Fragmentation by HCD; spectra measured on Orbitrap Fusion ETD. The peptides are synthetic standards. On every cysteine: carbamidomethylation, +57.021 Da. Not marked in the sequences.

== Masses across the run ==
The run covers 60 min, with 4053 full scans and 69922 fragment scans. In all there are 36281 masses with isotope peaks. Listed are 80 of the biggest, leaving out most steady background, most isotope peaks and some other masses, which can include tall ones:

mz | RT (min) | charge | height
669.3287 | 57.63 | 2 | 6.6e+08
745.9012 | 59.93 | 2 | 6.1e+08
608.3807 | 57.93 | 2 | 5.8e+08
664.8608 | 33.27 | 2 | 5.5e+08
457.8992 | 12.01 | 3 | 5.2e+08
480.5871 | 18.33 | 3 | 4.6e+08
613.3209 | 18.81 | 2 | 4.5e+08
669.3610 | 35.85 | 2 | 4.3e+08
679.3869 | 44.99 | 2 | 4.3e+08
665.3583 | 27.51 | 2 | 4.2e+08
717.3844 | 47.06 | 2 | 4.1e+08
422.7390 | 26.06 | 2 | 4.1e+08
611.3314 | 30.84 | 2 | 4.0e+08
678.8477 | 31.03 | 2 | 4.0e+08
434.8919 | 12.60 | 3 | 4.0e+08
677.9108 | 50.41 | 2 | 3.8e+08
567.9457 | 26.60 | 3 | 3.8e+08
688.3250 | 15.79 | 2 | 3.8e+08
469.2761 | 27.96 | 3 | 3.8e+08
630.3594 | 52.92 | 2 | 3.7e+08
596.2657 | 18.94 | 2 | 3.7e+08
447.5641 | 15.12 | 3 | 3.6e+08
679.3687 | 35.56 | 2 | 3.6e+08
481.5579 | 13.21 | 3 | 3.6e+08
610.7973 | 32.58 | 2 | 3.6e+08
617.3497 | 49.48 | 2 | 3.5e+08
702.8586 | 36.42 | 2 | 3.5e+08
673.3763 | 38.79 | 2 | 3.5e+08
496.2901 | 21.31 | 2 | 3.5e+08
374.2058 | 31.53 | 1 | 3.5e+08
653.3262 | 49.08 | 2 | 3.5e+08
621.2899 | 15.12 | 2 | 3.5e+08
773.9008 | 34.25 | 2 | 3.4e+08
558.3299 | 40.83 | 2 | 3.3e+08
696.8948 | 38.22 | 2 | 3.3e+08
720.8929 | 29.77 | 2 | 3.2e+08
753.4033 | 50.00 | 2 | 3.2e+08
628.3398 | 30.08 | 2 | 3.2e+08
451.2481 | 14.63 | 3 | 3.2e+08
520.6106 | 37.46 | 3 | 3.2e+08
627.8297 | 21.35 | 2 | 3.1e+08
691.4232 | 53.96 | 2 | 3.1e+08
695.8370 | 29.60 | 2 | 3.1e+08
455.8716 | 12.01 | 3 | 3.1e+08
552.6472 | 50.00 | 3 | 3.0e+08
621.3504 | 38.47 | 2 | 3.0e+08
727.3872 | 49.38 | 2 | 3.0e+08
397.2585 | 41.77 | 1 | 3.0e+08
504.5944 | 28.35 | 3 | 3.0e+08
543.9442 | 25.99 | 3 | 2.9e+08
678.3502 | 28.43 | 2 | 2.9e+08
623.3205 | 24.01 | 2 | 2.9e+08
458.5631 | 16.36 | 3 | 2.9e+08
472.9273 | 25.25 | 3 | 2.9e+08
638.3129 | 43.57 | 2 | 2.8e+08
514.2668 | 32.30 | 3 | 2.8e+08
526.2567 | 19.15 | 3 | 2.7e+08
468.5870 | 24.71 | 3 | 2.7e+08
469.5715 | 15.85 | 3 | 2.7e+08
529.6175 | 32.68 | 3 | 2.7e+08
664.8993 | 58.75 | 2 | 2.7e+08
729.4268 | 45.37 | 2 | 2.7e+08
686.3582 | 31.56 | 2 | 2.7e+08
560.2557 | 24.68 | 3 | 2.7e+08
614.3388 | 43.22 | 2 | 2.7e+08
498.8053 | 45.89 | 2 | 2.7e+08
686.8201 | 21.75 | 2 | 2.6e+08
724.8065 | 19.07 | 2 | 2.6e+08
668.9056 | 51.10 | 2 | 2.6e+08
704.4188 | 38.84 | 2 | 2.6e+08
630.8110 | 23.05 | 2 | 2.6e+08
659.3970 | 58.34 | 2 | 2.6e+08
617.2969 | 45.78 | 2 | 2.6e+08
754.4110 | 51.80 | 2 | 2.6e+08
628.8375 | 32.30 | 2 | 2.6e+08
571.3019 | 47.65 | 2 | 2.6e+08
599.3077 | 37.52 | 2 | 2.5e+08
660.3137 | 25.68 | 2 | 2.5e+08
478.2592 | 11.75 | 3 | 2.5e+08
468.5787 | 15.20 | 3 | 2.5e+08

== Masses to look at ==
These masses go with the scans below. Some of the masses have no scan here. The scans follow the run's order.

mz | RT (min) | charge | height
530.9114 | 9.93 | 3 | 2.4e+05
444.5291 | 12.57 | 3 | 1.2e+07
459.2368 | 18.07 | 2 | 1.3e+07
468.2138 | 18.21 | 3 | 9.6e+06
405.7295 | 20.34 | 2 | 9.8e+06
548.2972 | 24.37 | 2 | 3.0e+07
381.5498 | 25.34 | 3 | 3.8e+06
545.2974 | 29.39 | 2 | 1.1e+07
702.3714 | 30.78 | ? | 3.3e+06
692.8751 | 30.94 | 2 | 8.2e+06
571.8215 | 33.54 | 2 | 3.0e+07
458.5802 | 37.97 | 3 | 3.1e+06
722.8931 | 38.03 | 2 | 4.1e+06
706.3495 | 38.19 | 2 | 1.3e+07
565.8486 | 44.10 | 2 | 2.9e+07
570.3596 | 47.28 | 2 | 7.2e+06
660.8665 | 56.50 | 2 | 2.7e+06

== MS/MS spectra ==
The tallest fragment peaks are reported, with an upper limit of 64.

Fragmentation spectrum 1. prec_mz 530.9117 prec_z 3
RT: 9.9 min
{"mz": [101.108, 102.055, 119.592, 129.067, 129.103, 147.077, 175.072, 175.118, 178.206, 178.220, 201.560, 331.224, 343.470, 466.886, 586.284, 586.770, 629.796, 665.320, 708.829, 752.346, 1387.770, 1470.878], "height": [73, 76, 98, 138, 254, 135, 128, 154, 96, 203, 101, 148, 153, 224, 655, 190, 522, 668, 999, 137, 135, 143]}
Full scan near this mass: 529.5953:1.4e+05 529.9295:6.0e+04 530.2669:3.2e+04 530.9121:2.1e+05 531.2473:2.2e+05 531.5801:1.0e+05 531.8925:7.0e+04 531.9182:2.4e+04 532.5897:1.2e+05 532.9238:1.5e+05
Peptide matches:
- SSSASPQEQDQDRR (secure, 99%)
Annotated peaks: {"708.829": "b(13)^2+", "665.320": "y(11)^2+", "586.284": "y(9)^2+", "629.796": "y(10)^2+", "175.118": "y(1)", "331.224": "y(2)", "752.346": "y(13)^2+", "147.077": "a(2)", "175.072": "b(2)", "102.055": "E immonium"}

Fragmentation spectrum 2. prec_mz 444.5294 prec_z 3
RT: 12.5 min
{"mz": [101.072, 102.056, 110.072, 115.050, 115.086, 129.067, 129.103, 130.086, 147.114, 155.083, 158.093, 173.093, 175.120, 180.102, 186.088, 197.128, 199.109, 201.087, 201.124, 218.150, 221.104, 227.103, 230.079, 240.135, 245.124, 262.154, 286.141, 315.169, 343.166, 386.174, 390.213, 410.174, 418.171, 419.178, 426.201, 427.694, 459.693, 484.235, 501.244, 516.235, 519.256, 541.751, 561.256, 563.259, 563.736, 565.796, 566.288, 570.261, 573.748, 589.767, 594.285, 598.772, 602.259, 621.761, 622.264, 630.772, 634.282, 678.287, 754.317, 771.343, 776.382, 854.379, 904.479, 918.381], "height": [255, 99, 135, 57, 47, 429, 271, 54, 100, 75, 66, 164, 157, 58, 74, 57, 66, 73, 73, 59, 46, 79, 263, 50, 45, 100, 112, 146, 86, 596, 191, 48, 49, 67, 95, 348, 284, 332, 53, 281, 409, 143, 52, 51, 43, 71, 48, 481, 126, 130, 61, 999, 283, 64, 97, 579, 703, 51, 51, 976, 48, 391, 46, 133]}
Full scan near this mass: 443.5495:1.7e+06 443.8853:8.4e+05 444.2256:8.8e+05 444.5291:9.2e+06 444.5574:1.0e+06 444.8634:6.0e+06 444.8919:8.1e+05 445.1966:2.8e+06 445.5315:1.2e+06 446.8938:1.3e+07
Peptide matches:
- AGGDLM[+15.9949]HRDEQS (probable, 95%)
Annotated peaks: {"598.772": "y(11)-CH4SO^2+", "771.343": "y(6)", "634.282": "y(5)", "386.174": "y(6)^2+", "630.772": "y(11)^2+", "570.261": "y(10)-CH4SO^2+", "129.067": "b(2)", "854.379": "y(7)-CH4SO", "427.694": "y(7)-CH4SO^2+", "484.235": "y(8)-CH4SO^2+", "459.693": "y(7)^2+", "602.259": "y(10)^2+", "516.235": "y(8)^2+", "230.079": "int. GGD", "101.072": "a(2)", "541.751": "y(9)-CH4SO^2+", "110.072": "H immonium", "918.381": "y(7)", "573.748": "y(9)^2+", "286.141": "int. GDL", "102.056": "E immonium", "622.264": "y(11)-H2O^2+ 13C", "343.166": "int. GGDL", "186.088": "b(3)", "158.093": "a(3)", "621.761": "y(11)-H2O^2+", "115.050": "int. GG", "754.317": "y(6)-NH3"}

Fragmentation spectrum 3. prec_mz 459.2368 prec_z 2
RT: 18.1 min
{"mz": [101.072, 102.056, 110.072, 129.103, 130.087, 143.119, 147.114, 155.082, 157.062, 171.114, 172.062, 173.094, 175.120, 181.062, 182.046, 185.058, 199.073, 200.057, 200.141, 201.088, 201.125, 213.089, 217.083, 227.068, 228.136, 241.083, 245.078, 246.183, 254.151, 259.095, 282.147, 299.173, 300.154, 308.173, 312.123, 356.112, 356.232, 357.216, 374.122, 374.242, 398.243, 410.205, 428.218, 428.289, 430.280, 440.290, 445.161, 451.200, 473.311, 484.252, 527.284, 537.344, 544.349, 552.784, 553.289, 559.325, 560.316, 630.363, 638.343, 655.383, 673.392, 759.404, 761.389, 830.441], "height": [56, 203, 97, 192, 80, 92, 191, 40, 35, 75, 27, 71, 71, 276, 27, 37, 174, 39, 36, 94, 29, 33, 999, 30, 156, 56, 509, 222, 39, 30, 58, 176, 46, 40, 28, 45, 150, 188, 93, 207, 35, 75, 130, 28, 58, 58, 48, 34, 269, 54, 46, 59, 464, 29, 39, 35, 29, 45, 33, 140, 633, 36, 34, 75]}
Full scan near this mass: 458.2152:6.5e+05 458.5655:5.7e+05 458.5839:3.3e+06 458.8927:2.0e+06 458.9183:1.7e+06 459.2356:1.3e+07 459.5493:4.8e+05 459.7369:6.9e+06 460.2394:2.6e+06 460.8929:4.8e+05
Peptide matches:
- DEEAVQVK (secure, 99%)
Annotated peaks: {"217.083": "a(2)", "673.392": "y(6)", "245.078": "b(2)", "544.349": "y(5)", "473.311": "y(4)", "246.183": "y(2)", "374.242": "y(3)", "102.056": "E immonium", "129.103": "y(1)-H2O", "147.114": "y(1)", "357.216": "y(3)-NH3", "299.173": "int. AVQ", "228.136": "int. VQ", "356.232": "y(3)-H2O", "655.383": "y(6)-H2O", "428.218": "int. EAVQ", "201.088": "int. EA", "374.122": "b(3)", "143.119": "int. AV-CO", "130.087": "y(1)-NH3", "171.114": "int. AV", "173.094": "int. EA-CO", "282.147": "int. EAV-H2O", "101.072": "Q immonium", "241.083": "int. EE-H2O", "445.161": "b(4)", "300.154": "int. EAV", "356.112": "b(3)-H2O", "200.141": "int. VQ-CO", "398.243": "int. AVQV", "259.095": "int. EE", "227.068": "b(2)-H2O"}

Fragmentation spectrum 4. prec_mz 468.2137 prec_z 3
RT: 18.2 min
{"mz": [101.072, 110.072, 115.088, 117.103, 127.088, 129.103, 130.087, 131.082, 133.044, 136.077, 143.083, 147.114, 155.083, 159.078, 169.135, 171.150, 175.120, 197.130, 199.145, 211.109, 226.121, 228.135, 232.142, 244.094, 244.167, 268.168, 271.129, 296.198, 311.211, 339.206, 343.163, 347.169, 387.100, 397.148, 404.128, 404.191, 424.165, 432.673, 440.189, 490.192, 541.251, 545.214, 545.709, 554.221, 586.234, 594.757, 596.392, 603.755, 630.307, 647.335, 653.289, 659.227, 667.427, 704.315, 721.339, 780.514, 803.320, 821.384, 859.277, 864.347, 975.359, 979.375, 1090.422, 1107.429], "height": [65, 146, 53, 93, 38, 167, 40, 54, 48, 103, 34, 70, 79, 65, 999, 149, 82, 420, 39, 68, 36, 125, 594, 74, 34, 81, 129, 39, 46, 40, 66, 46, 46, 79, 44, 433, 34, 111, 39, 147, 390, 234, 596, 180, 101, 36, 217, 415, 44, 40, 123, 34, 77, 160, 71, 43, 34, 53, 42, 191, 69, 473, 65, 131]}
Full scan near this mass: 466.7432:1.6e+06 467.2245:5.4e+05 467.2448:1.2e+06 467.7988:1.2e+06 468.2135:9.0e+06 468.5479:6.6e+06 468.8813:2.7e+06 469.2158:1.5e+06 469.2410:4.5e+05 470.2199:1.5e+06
Peptide matches:
- PVVQDCYHGDGR (secure, 99%)
Annotated peaks: {"169.135": "a(2)", "545.709": "y(9)-NH3^2+", "232.142": "y(2)", "979.375": "y(8)", "404.191": "y(4)", "197.130": "b(2)", "603.755": "y(10)^2+", "541.251": "y(5)", "545.214": "y(9)-H2O^2+", "864.347": "y(7)", "554.221": "y(9)^2+", "704.315": "y(6)", "171.150": "int. VV-CO", "490.192": "y(8)^2+", "110.072": "H immonium", "1107.429": "y(9)", "271.129": "y(5)^2+", "228.135": "int. VQ", "653.289": "y(11)^2+", "432.673": "y(7)^2+", "136.077": "Y immonium", "175.120": "y(1)", "244.094": "int. QD", "343.163": "int. VQD", "101.072": "Q immonium", "133.044": "C(cam) immonium", "347.169": "y(3)", "404.128": "int. QDC", "199.145": "int. VV", "296.198": "b(3)", "424.165": "y(7)-NH3^2+"}

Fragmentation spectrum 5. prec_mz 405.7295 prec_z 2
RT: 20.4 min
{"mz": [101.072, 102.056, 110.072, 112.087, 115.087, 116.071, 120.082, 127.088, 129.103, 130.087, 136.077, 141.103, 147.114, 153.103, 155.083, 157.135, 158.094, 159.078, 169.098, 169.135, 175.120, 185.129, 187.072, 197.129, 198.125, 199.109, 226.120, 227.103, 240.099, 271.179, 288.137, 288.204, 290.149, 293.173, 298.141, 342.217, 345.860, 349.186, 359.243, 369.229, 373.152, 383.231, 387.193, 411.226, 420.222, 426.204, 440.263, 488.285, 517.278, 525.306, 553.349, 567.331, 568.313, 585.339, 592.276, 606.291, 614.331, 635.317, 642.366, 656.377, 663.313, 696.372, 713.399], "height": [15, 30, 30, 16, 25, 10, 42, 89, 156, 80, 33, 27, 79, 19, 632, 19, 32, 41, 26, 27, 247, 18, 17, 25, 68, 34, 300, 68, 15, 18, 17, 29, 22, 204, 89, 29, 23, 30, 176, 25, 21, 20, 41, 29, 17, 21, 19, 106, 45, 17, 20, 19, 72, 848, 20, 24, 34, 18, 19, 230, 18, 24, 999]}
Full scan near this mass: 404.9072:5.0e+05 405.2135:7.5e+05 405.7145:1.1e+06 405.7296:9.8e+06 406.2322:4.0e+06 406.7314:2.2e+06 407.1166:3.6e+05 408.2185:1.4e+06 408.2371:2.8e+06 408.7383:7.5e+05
Peptide matches:
- PGAPEALR (secure, 99%)
Annotated peaks: {"713.399": "y(7)", "585.339": "y(5)", "155.083": "b(2)", "226.120": "b(3)", "175.120": "y(1)", "656.377": "y(6)", "293.173": "y(5)^2+", "359.243": "y(3)", "488.285": "y(4)", "298.141": "int. APE", "127.088": "a(2)", "568.313": "y(5)-NH3", "198.125": "a(3)", "227.103": "int. PE", "199.109": "int. PE-CO", "158.094": "y(1)-NH3", "102.056": "E immonium", "342.217": "y(3)-NH3", "411.226": "int. PEAL", "288.204": "y(2)", "141.103": "int. AP-CO", "169.098": "int. AP", "696.372": "y(7)-NH3", "157.135": "int. AL-CO", "567.331": "y(5)-H2O", "271.179": "y(2)-NH3", "185.129": "int. AL", "112.087": "R-NH3 immonium"}

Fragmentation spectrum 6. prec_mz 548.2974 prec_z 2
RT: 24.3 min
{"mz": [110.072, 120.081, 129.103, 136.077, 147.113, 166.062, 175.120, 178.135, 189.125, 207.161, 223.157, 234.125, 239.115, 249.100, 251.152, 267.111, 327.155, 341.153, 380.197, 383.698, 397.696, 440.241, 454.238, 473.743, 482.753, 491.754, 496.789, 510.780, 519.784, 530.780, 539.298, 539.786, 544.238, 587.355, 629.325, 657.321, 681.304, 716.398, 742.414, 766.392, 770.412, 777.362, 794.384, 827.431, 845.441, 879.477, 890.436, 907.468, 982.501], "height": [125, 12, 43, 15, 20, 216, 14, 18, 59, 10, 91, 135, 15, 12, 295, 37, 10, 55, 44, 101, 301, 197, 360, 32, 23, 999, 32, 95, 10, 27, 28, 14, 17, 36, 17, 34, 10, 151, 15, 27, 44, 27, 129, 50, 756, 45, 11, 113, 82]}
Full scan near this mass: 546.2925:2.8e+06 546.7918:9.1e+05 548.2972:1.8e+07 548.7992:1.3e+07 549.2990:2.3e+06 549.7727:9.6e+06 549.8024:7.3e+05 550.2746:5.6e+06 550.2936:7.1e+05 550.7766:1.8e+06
Peptide matches:
- IHEEREILG (secure, 99%)
Annotated peaks: {"491.754": "y(8)^2+", "845.441": "y(7)", "454.238": "b(7)^2+", "397.696": "b(6)^2+", "251.152": "b(2)", "716.398": "y(6)", "794.384": "b(6)", "110.072": "H immonium", "907.468": "b(7)", "510.780": "b(8)^2+", "223.157": "a(2)", "982.501": "y(8)", "189.125": "y(2)", "827.431": "y(7)-H2O", "879.477": "a(7)", "380.197": "b(3)", "267.111": "int. HE", "587.355": "y(5)", "777.362": "b(6)-NH3", "766.392": "a(6)", "482.753": "y(8)-H2O^2+", "544.238": "int. EERE", "239.115": "int. HE-CO", "539.786": "precursor-NH3^2+", "249.100": "int. HE-H2O", "890.436": "b(7)-NH3"}

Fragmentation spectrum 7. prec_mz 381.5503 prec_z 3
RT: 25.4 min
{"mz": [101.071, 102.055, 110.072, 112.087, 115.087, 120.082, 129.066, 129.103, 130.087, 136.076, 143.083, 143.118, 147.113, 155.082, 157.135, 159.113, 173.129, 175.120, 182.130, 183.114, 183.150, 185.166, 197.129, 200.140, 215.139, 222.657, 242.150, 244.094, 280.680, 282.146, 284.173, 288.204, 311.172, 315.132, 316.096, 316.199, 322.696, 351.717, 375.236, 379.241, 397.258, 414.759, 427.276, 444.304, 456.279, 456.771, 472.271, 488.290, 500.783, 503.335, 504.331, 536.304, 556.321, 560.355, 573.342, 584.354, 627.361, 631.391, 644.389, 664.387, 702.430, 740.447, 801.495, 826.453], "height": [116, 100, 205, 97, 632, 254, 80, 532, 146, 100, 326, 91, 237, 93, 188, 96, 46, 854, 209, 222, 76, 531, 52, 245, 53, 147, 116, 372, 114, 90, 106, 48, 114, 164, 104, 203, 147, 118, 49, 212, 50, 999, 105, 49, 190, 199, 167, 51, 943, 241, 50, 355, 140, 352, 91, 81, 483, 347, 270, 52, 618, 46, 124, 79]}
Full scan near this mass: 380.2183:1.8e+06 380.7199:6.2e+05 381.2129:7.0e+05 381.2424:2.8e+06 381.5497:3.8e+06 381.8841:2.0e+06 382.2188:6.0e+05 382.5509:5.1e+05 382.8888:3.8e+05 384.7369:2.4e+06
Peptide matches:
- AAGDAIAEIRR (secure, 99%)
Annotated peaks: {"414.759": "y(7)^2+", "500.783": "y(9)^2+", "175.120": "y(1)", "115.087": "a(2)", "627.361": "y(5)-NH3", "244.094": "int. AGD", "536.304": "y(10)^2+", "143.083": "b(2)", "644.389": "y(5)", "379.241": "y(6)^2+", "472.271": "y(8)^2+", "315.132": "b(4)", "222.657": "y(3)^2+", "322.696": "y(5)^2+", "556.321": "y(4)-NH3", "101.071": "int. AG-CO", "427.276": "y(3)-NH3", "102.055": "E immonium", "112.087": "R-NH3 immonium", "129.066": "int. AG", "444.304": "y(3)", "740.447": "y(6)-NH3"}

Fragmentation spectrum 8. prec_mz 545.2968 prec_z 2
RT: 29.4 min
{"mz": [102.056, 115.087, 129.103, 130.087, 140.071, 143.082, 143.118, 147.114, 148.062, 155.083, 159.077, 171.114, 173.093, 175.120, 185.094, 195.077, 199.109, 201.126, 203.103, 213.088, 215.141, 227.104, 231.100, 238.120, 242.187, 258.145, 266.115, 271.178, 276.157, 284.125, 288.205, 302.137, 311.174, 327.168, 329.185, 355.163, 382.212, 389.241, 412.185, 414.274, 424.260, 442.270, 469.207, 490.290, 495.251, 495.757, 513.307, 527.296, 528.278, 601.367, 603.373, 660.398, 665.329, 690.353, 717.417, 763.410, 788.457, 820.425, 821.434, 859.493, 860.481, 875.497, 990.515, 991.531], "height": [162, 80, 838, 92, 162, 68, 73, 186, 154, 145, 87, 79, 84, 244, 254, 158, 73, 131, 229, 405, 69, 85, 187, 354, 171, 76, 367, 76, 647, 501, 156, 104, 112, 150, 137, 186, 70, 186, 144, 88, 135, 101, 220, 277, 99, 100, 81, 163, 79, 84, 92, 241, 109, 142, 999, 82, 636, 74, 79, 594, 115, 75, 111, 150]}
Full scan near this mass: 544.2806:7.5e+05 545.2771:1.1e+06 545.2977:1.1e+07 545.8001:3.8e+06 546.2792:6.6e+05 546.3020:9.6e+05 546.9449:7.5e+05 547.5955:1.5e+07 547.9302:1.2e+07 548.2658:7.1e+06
Peptide matches:
- ETAAGGLTLKE (secure, 99%)
Annotated peaks: {"717.417": "y(7)", "276.157": "y(2)", "788.457": "y(8)", "859.493": "y(9)", "284.125": "b(3)-H2O", "213.088": "b(2)-H2O", "490.290": "y(4)", "660.398": "y(6)", "203.103": "a(2)", "469.207": "b(6)-H2O", "231.100": "b(2)", "389.241": "y(3)", "355.163": "b(4)-H2O", "242.187": "int. LK", "102.056": "a(1)", "148.062": "y(1)", "155.083": "int. TA-H2O", "412.185": "b(5)-H2O", "329.185": "int. GGLT", "302.137": "b(3)", "603.373": "y(5)", "173.093": "int. TA", "115.087": "int. AA-CO", "171.114": "int. GL", "258.145": "y(2)-H2O", "143.118": "int. GL-CO", "215.141": "int. LT", "143.082": "int. AA"}

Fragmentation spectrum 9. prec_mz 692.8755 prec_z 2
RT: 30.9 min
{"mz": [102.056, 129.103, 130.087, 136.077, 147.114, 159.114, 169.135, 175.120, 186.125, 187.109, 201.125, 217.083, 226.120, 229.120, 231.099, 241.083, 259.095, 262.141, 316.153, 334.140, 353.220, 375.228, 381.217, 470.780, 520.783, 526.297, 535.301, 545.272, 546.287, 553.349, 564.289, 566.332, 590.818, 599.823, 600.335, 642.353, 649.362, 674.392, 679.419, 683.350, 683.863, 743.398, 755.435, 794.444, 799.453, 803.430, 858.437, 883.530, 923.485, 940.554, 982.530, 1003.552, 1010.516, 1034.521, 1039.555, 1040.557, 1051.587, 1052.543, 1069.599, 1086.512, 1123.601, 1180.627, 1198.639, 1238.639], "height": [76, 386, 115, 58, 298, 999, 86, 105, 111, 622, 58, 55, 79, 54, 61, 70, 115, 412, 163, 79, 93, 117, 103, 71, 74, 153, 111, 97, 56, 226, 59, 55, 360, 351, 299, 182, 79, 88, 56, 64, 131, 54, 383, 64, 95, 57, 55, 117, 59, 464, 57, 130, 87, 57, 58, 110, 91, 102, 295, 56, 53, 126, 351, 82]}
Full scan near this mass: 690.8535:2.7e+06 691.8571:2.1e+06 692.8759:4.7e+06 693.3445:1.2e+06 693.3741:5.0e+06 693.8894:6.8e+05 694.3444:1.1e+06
Peptide matches:
- SVEEGKID[-18.0106]GIIDK (favoured, 75%)
Annotated peaks: {"159.114": "a(2)", "187.109": "b(2)", "940.554": "y(9)", "262.141": "y(2)", "129.103": "y(1)-H2O", "755.435": "y(7)", "590.818": "y(11)-H2O^2+", "599.823": "y(11)^2+", "1198.639": "y(11)", "600.335": "y(11)^2+ 13C", "147.114": "y(1)", "1069.599": "y(10)", "642.353": "y(6)", "316.153": "b(3)", "526.297": "y(10)-H2O^2+", "683.863": "precursor-H2O^2+", "1180.627": "y(11)-H2O", "375.228": "y(3)", "883.530": "y(8)", "130.087": "y(1)-NH3", "259.095": "int. EE", "535.301": "y(10)^2+", "186.125": "int. GK", "381.217": "int. ID[-18.0106]GI", "1051.587": "y(10)-H2O", "1010.516": "b(10)", "1238.639": "b(12)", "649.362": "y(12)^2+", "102.056": "E immonium", "470.780": "y(9)^2+", "241.083": "int. EE-H2O", "231.099": "int. EE-CO", "201.125": "int. VE-CO", "982.530": "a(10)", "743.398": "b(7)", "229.120": "int. VE", "1123.601": "b(11)"}

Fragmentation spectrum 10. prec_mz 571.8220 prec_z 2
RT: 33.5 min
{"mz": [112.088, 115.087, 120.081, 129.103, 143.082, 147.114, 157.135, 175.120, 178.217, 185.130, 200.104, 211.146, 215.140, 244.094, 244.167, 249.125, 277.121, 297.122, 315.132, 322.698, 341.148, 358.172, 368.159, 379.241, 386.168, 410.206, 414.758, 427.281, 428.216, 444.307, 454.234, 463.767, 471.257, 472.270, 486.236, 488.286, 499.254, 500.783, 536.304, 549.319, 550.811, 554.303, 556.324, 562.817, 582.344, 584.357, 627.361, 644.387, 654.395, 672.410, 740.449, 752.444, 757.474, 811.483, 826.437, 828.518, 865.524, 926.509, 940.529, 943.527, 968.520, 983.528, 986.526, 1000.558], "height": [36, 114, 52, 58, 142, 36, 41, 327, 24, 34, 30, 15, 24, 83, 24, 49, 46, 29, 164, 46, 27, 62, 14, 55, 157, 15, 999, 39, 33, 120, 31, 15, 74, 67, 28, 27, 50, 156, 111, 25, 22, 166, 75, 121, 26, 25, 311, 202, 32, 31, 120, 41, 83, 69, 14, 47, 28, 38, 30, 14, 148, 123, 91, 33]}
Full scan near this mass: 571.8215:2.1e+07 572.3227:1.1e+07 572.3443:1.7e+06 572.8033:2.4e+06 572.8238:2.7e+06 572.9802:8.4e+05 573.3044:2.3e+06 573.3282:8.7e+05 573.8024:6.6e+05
The same neutral mass as scan 7, at another charge, but 8 min later. The peaks in common include scan 7's y(3), y(5), y(5)^2+, y(6)^2+, y(7)^2+, y(8)^2+, y(9)^2+ and y(10)^2+.
Peptide matches:
- AAGDAIAEIRR (secure, 99%)
Annotated peaks: {"414.758": "y(7)^2+", "175.120": "y(1)", "627.361": "y(5)-NH3", "644.387": "y(5)", "315.132": "b(4)", "386.168": "b(5)", "500.783": "y(9)^2+", "968.520": "b(10)", "143.082": "b(2)", "983.528": "y(9)-NH3", "562.817": "precursor-H2O^2+", "740.449": "y(6)-NH3", "444.307": "y(3)", "115.087": "a(2)", "536.304": "y(10)^2+", "757.474": "y(6)", "244.094": "int. AGD", "556.324": "y(4)-NH3", "471.257": "a(6)", "811.483": "y(7)-NH3", "472.270": "y(8)^2+", "358.172": "a(5)", "379.241": "y(6)^2+", "499.254": "b(6)", "828.518": "y(7)", "322.698": "y(5)^2+", "157.135": "int. AI-CO", "427.281": "y(3)-NH3", "926.509": "y(8)-NH3", "112.088": "R-NH3 immonium", "185.130": "int. AI", "1000.558": "y(9)", "940.529": "a(10)", "200.104": "b(3)", "297.122": "b(4)-H2O", "943.527": "y(8)", "368.159": "b(5)-H2O"}

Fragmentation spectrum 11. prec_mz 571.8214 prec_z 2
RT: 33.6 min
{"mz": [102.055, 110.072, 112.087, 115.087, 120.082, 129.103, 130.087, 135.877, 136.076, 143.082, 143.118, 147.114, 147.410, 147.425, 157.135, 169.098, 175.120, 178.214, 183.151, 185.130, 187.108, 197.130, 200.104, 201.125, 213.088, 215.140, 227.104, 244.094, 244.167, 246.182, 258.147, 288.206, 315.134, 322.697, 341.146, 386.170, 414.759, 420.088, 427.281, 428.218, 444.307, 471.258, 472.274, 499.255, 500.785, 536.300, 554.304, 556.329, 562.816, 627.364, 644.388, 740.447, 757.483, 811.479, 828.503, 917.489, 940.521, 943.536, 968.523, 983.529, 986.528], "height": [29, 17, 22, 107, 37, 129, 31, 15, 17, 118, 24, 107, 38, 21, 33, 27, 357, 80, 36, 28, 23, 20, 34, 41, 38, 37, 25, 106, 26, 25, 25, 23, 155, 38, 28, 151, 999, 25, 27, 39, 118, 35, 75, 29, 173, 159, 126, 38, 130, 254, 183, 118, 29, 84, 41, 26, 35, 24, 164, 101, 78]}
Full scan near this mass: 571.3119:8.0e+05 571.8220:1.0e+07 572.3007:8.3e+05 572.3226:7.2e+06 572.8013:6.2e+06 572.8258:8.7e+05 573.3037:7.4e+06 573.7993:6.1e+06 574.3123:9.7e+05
Same neutral mass as scan 7, in a different charge state, but 8 min later. The peaks in common include that scan's y(1), y(3), y(5), y(5)^2+, y(7)^2+, y(8)^2+, y(9)^2+ and y(10)^2+.
Peptide matches:
- AAGDAIAEIRR (secure, 99%)
Annotated peaks: {"414.759": "y(7)^2+", "175.120": "y(1)", "627.364": "y(5)-NH3", "644.388": "y(5)", "500.785": "y(9)^2+", "968.523": "b(10)", "536.300": "y(10)^2+", "315.134": "b(4)", "386.170": "b(5)", "562.816": "precursor-H2O^2+", "740.447": "y(6)-NH3", "143.082": "b(2)", "444.307": "y(3)", "115.087": "a(2)", "244.094": "int. AGD", "983.529": "y(9)-NH3", "811.479": "y(7)-NH3", "472.274": "y(8)^2+", "828.503": "y(7)", "322.697": "y(5)^2+", "556.329": "y(4)-NH3", "471.258": "a(6)", "940.521": "a(10)", "200.104": "b(3)", "157.135": "int. AI-CO", "102.055": "E immonium", "499.255": "b(6)", "185.130": "int. AI", "427.281": "y(3)-NH3", "943.536": "y(8)", "112.087": "R-NH3 immonium"}

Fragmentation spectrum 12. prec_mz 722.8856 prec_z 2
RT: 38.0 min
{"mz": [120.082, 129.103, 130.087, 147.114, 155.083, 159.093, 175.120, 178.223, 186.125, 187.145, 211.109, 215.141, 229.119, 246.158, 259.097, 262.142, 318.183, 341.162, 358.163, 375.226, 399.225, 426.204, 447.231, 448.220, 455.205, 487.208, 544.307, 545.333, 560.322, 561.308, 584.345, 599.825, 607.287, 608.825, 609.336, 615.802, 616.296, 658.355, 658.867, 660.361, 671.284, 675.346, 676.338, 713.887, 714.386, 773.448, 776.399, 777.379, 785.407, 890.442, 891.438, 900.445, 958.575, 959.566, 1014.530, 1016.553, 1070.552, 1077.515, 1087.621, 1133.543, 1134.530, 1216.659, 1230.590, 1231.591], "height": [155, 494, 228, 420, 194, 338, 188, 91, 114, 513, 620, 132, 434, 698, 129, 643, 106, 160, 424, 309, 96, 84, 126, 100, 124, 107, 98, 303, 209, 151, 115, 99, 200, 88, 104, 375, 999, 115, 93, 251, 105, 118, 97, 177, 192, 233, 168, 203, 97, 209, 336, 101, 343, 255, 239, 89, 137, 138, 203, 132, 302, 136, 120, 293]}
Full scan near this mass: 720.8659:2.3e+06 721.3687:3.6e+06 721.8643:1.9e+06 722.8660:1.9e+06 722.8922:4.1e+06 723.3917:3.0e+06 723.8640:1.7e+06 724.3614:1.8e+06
Peptide matches:
- [+42.0106]-SVEEGKIDGIIDK (probable, 90%)
Annotated peaks: {"262.142": "y(2)", "211.109": "b(2)-H2O", "129.103": "y(1)-H2O", "229.119": "b(2)", "358.163": "b(3)", "147.114": "y(1)", "958.575": "y(9)", "375.226": "y(3)", "545.333": "y(5)", "959.566": "y(9) 13C", "660.361": "y(6)", "773.448": "y(7)", "130.087": "y(1)-NH3", "1087.621": "y(10)", "714.386": "precursor-H2O^2+ 13C", "713.887": "precursor-H2O^2+", "1070.552": "b(10)", "1216.659": "y(11)", "658.355": "y(12)^2+", "487.208": "b(4)", "609.336": "y(11)^2+ 13C", "900.445": "b(8)", "599.825": "y(11)-H2O^2+", "544.307": "y(10)^2+", "785.407": "b(7)", "399.225": "int. IDGI", "658.867": "y(12)^2+ 13C", "608.825": "y(11)^2+"}

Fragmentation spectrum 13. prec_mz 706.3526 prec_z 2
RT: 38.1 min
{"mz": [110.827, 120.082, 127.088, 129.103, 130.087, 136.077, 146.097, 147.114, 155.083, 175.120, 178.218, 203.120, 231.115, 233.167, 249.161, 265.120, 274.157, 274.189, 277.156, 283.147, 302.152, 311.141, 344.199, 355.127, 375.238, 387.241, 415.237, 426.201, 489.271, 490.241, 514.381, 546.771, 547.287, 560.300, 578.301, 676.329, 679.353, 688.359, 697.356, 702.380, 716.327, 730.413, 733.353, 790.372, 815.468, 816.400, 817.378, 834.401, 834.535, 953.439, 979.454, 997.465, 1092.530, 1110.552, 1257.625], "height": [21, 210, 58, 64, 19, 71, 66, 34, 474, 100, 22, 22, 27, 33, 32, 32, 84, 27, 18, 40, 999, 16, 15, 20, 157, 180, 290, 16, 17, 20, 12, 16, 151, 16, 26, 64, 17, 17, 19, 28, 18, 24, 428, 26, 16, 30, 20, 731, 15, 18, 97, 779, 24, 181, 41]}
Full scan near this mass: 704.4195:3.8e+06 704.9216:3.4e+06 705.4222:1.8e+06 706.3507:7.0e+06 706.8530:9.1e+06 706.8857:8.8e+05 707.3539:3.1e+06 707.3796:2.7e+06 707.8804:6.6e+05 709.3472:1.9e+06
Peptide matches:
- [+26.0157]-AGFLYTGEGDTVR (probable, 85%)
Annotated peaks: {"302.152": "b(3)", "997.465": "y(9)", "834.401": "y(8)", "155.083": "b(2)", "733.353": "y(7)", "415.237": "b(4)", "120.082": "F immonium", "1110.552": "y(10)", "387.241": "a(4)", "375.238": "y(3)", "547.287": "y(5)", "175.120": "y(1)", "979.454": "y(9)-H2O", "274.157": "a(3)", "136.077": "Y immonium", "676.329": "y(6)", "127.088": "a(2)", "1257.625": "y(11)", "265.120": "int. YT", "249.161": "int. LY-CO", "274.189": "y(2)", "578.301": "b(5)", "1092.530": "y(10)-H2O", "817.378": "y(8)-NH3", "277.156": "int. LY", "716.327": "y(7)-NH3", "679.353": "b(6)", "546.771": "y(10)-H2O^2+"}

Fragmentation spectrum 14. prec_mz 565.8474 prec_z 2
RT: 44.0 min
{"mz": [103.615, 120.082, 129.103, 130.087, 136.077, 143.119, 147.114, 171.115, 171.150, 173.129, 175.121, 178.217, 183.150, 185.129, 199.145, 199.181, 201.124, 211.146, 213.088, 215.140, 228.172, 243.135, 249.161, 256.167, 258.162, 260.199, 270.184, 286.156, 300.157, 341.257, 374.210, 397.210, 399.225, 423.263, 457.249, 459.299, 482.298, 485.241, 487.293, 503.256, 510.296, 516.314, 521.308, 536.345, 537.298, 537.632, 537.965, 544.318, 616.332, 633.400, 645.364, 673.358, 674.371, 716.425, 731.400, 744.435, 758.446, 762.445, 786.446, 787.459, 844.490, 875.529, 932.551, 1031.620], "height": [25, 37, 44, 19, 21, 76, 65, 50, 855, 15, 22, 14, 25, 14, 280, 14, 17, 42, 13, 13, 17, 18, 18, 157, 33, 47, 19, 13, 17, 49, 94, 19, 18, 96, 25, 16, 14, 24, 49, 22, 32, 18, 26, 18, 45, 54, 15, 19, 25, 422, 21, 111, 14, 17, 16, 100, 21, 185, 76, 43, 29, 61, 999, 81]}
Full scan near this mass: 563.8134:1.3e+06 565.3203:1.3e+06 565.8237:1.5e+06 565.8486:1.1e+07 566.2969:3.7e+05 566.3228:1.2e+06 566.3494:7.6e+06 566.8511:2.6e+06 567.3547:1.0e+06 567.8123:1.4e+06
Peptide matches:
- VVGIEPLYIK (secure, 99%)
Annotated peaks: {"932.551": "y(8)", "171.150": "a(2)", "633.400": "y(5)", "199.145": "b(2)", "762.445": "y(6)", "256.167": "b(3)", "744.435": "y(6)-H2O", "423.263": "y(3)", "374.210": "int. PLY", "1031.620": "y(9)", "143.119": "int. GI-CO", "147.114": "y(1)", "875.529": "y(7)", "171.115": "int. GI", "487.293": "int. PLYI", "260.199": "y(2)", "129.103": "y(1)-H2O", "211.146": "int. PL", "183.150": "int. PL-CO", "503.256": "int. EPLY", "136.077": "Y immonium", "130.087": "y(1)-NH3", "397.210": "int. GIEP", "270.184": "int. VGI", "536.345": "y(4)", "399.225": "int. VGIE", "516.314": "y(9)^2+", "243.135": "int. IE", "228.172": "a(3)", "300.157": "int. GIE", "215.140": "int. IE-CO"}

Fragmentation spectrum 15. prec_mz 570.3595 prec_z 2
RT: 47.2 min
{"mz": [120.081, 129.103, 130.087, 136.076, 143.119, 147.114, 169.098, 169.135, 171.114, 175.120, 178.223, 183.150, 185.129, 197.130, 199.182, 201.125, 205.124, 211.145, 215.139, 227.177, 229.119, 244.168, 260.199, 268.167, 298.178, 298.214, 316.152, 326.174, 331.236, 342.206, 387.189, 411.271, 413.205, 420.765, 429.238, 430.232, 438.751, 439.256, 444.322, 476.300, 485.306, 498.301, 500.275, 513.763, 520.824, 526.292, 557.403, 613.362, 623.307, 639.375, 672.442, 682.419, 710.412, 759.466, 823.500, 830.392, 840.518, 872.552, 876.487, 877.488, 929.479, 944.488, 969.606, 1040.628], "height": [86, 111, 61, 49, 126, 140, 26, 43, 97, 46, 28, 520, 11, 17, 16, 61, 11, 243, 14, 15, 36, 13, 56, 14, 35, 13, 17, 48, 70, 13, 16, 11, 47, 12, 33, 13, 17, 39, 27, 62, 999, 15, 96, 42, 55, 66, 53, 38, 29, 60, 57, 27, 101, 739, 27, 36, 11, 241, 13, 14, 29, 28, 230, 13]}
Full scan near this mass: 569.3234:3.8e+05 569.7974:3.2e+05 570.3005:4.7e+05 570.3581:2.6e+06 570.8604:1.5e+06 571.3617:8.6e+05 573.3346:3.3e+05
Peptide matches:
- VAPISDIIAIK (secure, 99%)
Annotated peaks: {"485.306": "y(9)^2+", "759.466": "y(7)", "183.150": "int. PI-CO", "211.145": "int. PI", "872.552": "y(8)", "969.606": "y(9)", "147.114": "y(1)", "143.119": "a(2)", "129.103": "y(1)-H2O", "171.114": "b(2)", "331.236": "y(3)", "526.292": "int. PISDI", "476.300": "y(9)-H2O^2+", "201.125": "int. IS", "130.087": "y(1)-NH3", "639.375": "int. PISDII", "260.199": "y(2)", "520.824": "y(10)^2+", "557.403": "y(5)", "413.205": "int. PISD", "229.119": "int. DI", "298.178": "int. PIS", "429.238": "int. ISDI", "444.322": "y(4)", "169.098": "int. AP", "316.152": "int. ISD", "199.182": "int. II-CO", "227.177": "int. II", "268.167": "b(3)", "298.214": "int. IIA", "342.206": "int. DII", "185.129": "int. IA"}

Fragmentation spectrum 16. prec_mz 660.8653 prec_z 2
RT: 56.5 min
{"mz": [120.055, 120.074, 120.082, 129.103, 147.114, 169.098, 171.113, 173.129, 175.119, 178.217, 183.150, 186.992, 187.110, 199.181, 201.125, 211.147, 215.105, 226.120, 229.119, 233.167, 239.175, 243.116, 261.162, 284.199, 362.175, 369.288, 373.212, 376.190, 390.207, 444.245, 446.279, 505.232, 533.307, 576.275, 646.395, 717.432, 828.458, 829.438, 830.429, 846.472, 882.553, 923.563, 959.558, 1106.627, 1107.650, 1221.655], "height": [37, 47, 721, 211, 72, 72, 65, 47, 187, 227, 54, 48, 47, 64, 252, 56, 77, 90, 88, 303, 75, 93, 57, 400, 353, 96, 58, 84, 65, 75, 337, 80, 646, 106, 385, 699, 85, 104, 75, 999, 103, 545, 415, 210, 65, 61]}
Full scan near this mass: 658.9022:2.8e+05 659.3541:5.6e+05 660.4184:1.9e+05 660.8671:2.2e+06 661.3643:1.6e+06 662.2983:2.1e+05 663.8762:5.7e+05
Peptide matches:
- VDFLEAISSALR (secure, 99%)
Annotated peaks: {"846.472": "y(8)", "120.082": "F immonium", "717.432": "y(7)", "533.307": "y(5)", "959.558": "y(9)", "646.395": "y(6)", "362.175": "b(3)", "446.279": "y(4)", "233.167": "int. FL-CO", "201.125": "int. IS", "1106.627": "y(10)", "175.119": "y(1)", "829.438": "y(8)-NH3", "828.458": "y(8)-H2O", "376.190": "int. DFL", "505.232": "int. DFLE", "215.105": "b(2)", "830.429": "y(8)-NH3 13C", "390.207": "int. FLE", "1221.655": "y(11)", "261.162": "int. FL", "173.129": "int. IS-CO", "187.110": "a(2)"}

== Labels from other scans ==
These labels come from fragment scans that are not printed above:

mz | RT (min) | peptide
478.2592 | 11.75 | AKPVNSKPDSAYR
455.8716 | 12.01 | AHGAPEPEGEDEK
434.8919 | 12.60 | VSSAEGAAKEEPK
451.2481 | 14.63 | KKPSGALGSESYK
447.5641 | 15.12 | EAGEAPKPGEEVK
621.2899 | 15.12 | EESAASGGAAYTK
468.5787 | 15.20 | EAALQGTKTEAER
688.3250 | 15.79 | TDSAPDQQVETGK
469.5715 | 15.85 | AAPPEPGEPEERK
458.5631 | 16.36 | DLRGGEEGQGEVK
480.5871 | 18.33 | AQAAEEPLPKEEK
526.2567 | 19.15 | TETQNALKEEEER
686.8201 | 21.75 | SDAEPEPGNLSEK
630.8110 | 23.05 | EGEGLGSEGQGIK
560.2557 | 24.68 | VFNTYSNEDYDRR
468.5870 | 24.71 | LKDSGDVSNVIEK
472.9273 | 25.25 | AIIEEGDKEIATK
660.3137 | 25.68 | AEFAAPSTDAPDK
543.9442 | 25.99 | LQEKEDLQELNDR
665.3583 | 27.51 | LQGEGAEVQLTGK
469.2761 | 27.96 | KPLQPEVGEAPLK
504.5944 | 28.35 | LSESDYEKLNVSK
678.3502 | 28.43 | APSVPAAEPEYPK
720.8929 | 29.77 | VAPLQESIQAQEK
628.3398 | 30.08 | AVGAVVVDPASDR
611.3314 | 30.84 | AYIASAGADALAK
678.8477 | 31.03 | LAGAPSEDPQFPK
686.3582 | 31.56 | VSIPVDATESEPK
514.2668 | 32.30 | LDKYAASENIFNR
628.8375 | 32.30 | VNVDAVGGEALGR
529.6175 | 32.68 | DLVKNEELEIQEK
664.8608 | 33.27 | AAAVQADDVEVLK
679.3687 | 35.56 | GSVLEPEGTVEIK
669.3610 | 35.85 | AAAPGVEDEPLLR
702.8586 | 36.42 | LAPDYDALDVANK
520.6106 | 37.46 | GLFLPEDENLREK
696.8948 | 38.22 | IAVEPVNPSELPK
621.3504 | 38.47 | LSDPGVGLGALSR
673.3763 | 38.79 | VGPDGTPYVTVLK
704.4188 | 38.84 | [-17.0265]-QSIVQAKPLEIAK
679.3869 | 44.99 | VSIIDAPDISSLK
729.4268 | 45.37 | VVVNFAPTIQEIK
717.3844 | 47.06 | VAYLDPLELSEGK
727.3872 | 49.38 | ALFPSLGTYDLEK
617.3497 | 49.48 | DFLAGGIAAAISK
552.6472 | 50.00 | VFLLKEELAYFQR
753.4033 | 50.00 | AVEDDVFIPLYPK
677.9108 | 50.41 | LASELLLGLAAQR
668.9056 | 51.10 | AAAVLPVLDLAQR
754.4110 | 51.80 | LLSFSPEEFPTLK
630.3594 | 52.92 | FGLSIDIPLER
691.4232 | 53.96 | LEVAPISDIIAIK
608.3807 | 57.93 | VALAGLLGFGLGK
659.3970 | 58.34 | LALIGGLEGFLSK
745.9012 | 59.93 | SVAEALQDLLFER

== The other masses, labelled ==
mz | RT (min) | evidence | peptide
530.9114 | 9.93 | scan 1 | SSSASPQEQDQDRR
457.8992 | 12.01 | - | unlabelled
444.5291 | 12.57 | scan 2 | AGGDLM[+15.9949]HRDEQS
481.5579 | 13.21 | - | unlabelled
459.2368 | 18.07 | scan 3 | DEEAVQVK
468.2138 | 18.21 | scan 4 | PVVQDCYHGDGR
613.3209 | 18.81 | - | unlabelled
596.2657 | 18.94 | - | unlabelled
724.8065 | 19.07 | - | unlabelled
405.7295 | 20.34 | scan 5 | PGAPEALR
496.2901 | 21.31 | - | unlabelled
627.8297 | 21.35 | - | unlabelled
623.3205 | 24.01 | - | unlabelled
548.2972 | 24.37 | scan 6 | IHEEREILG
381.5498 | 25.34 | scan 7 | AAGDAIAEIRR
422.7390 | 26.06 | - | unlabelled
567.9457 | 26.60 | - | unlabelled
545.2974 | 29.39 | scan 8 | ETAAGGLTLKE
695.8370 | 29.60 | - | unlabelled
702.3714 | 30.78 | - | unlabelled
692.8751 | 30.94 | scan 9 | SVEEGKID[-18.0106]GIIDK (uncertain)
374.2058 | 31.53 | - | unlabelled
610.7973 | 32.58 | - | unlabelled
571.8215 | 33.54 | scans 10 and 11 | AAGDAIAEIRR
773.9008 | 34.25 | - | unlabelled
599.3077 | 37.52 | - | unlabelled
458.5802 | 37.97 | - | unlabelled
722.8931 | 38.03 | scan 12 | [+42.0106]-SVEEGKIDGIIDK
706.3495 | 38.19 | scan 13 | [+26.0157]-AGFLYTGEGDTVR
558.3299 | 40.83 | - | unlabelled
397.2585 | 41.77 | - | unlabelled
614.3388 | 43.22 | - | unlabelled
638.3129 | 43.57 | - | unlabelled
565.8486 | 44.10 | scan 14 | VVGIEPLYIK
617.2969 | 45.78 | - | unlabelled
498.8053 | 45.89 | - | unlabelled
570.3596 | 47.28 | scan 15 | VAPISDIIAIK
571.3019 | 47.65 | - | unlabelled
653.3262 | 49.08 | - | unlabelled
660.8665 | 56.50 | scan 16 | VDFLEAISSALR
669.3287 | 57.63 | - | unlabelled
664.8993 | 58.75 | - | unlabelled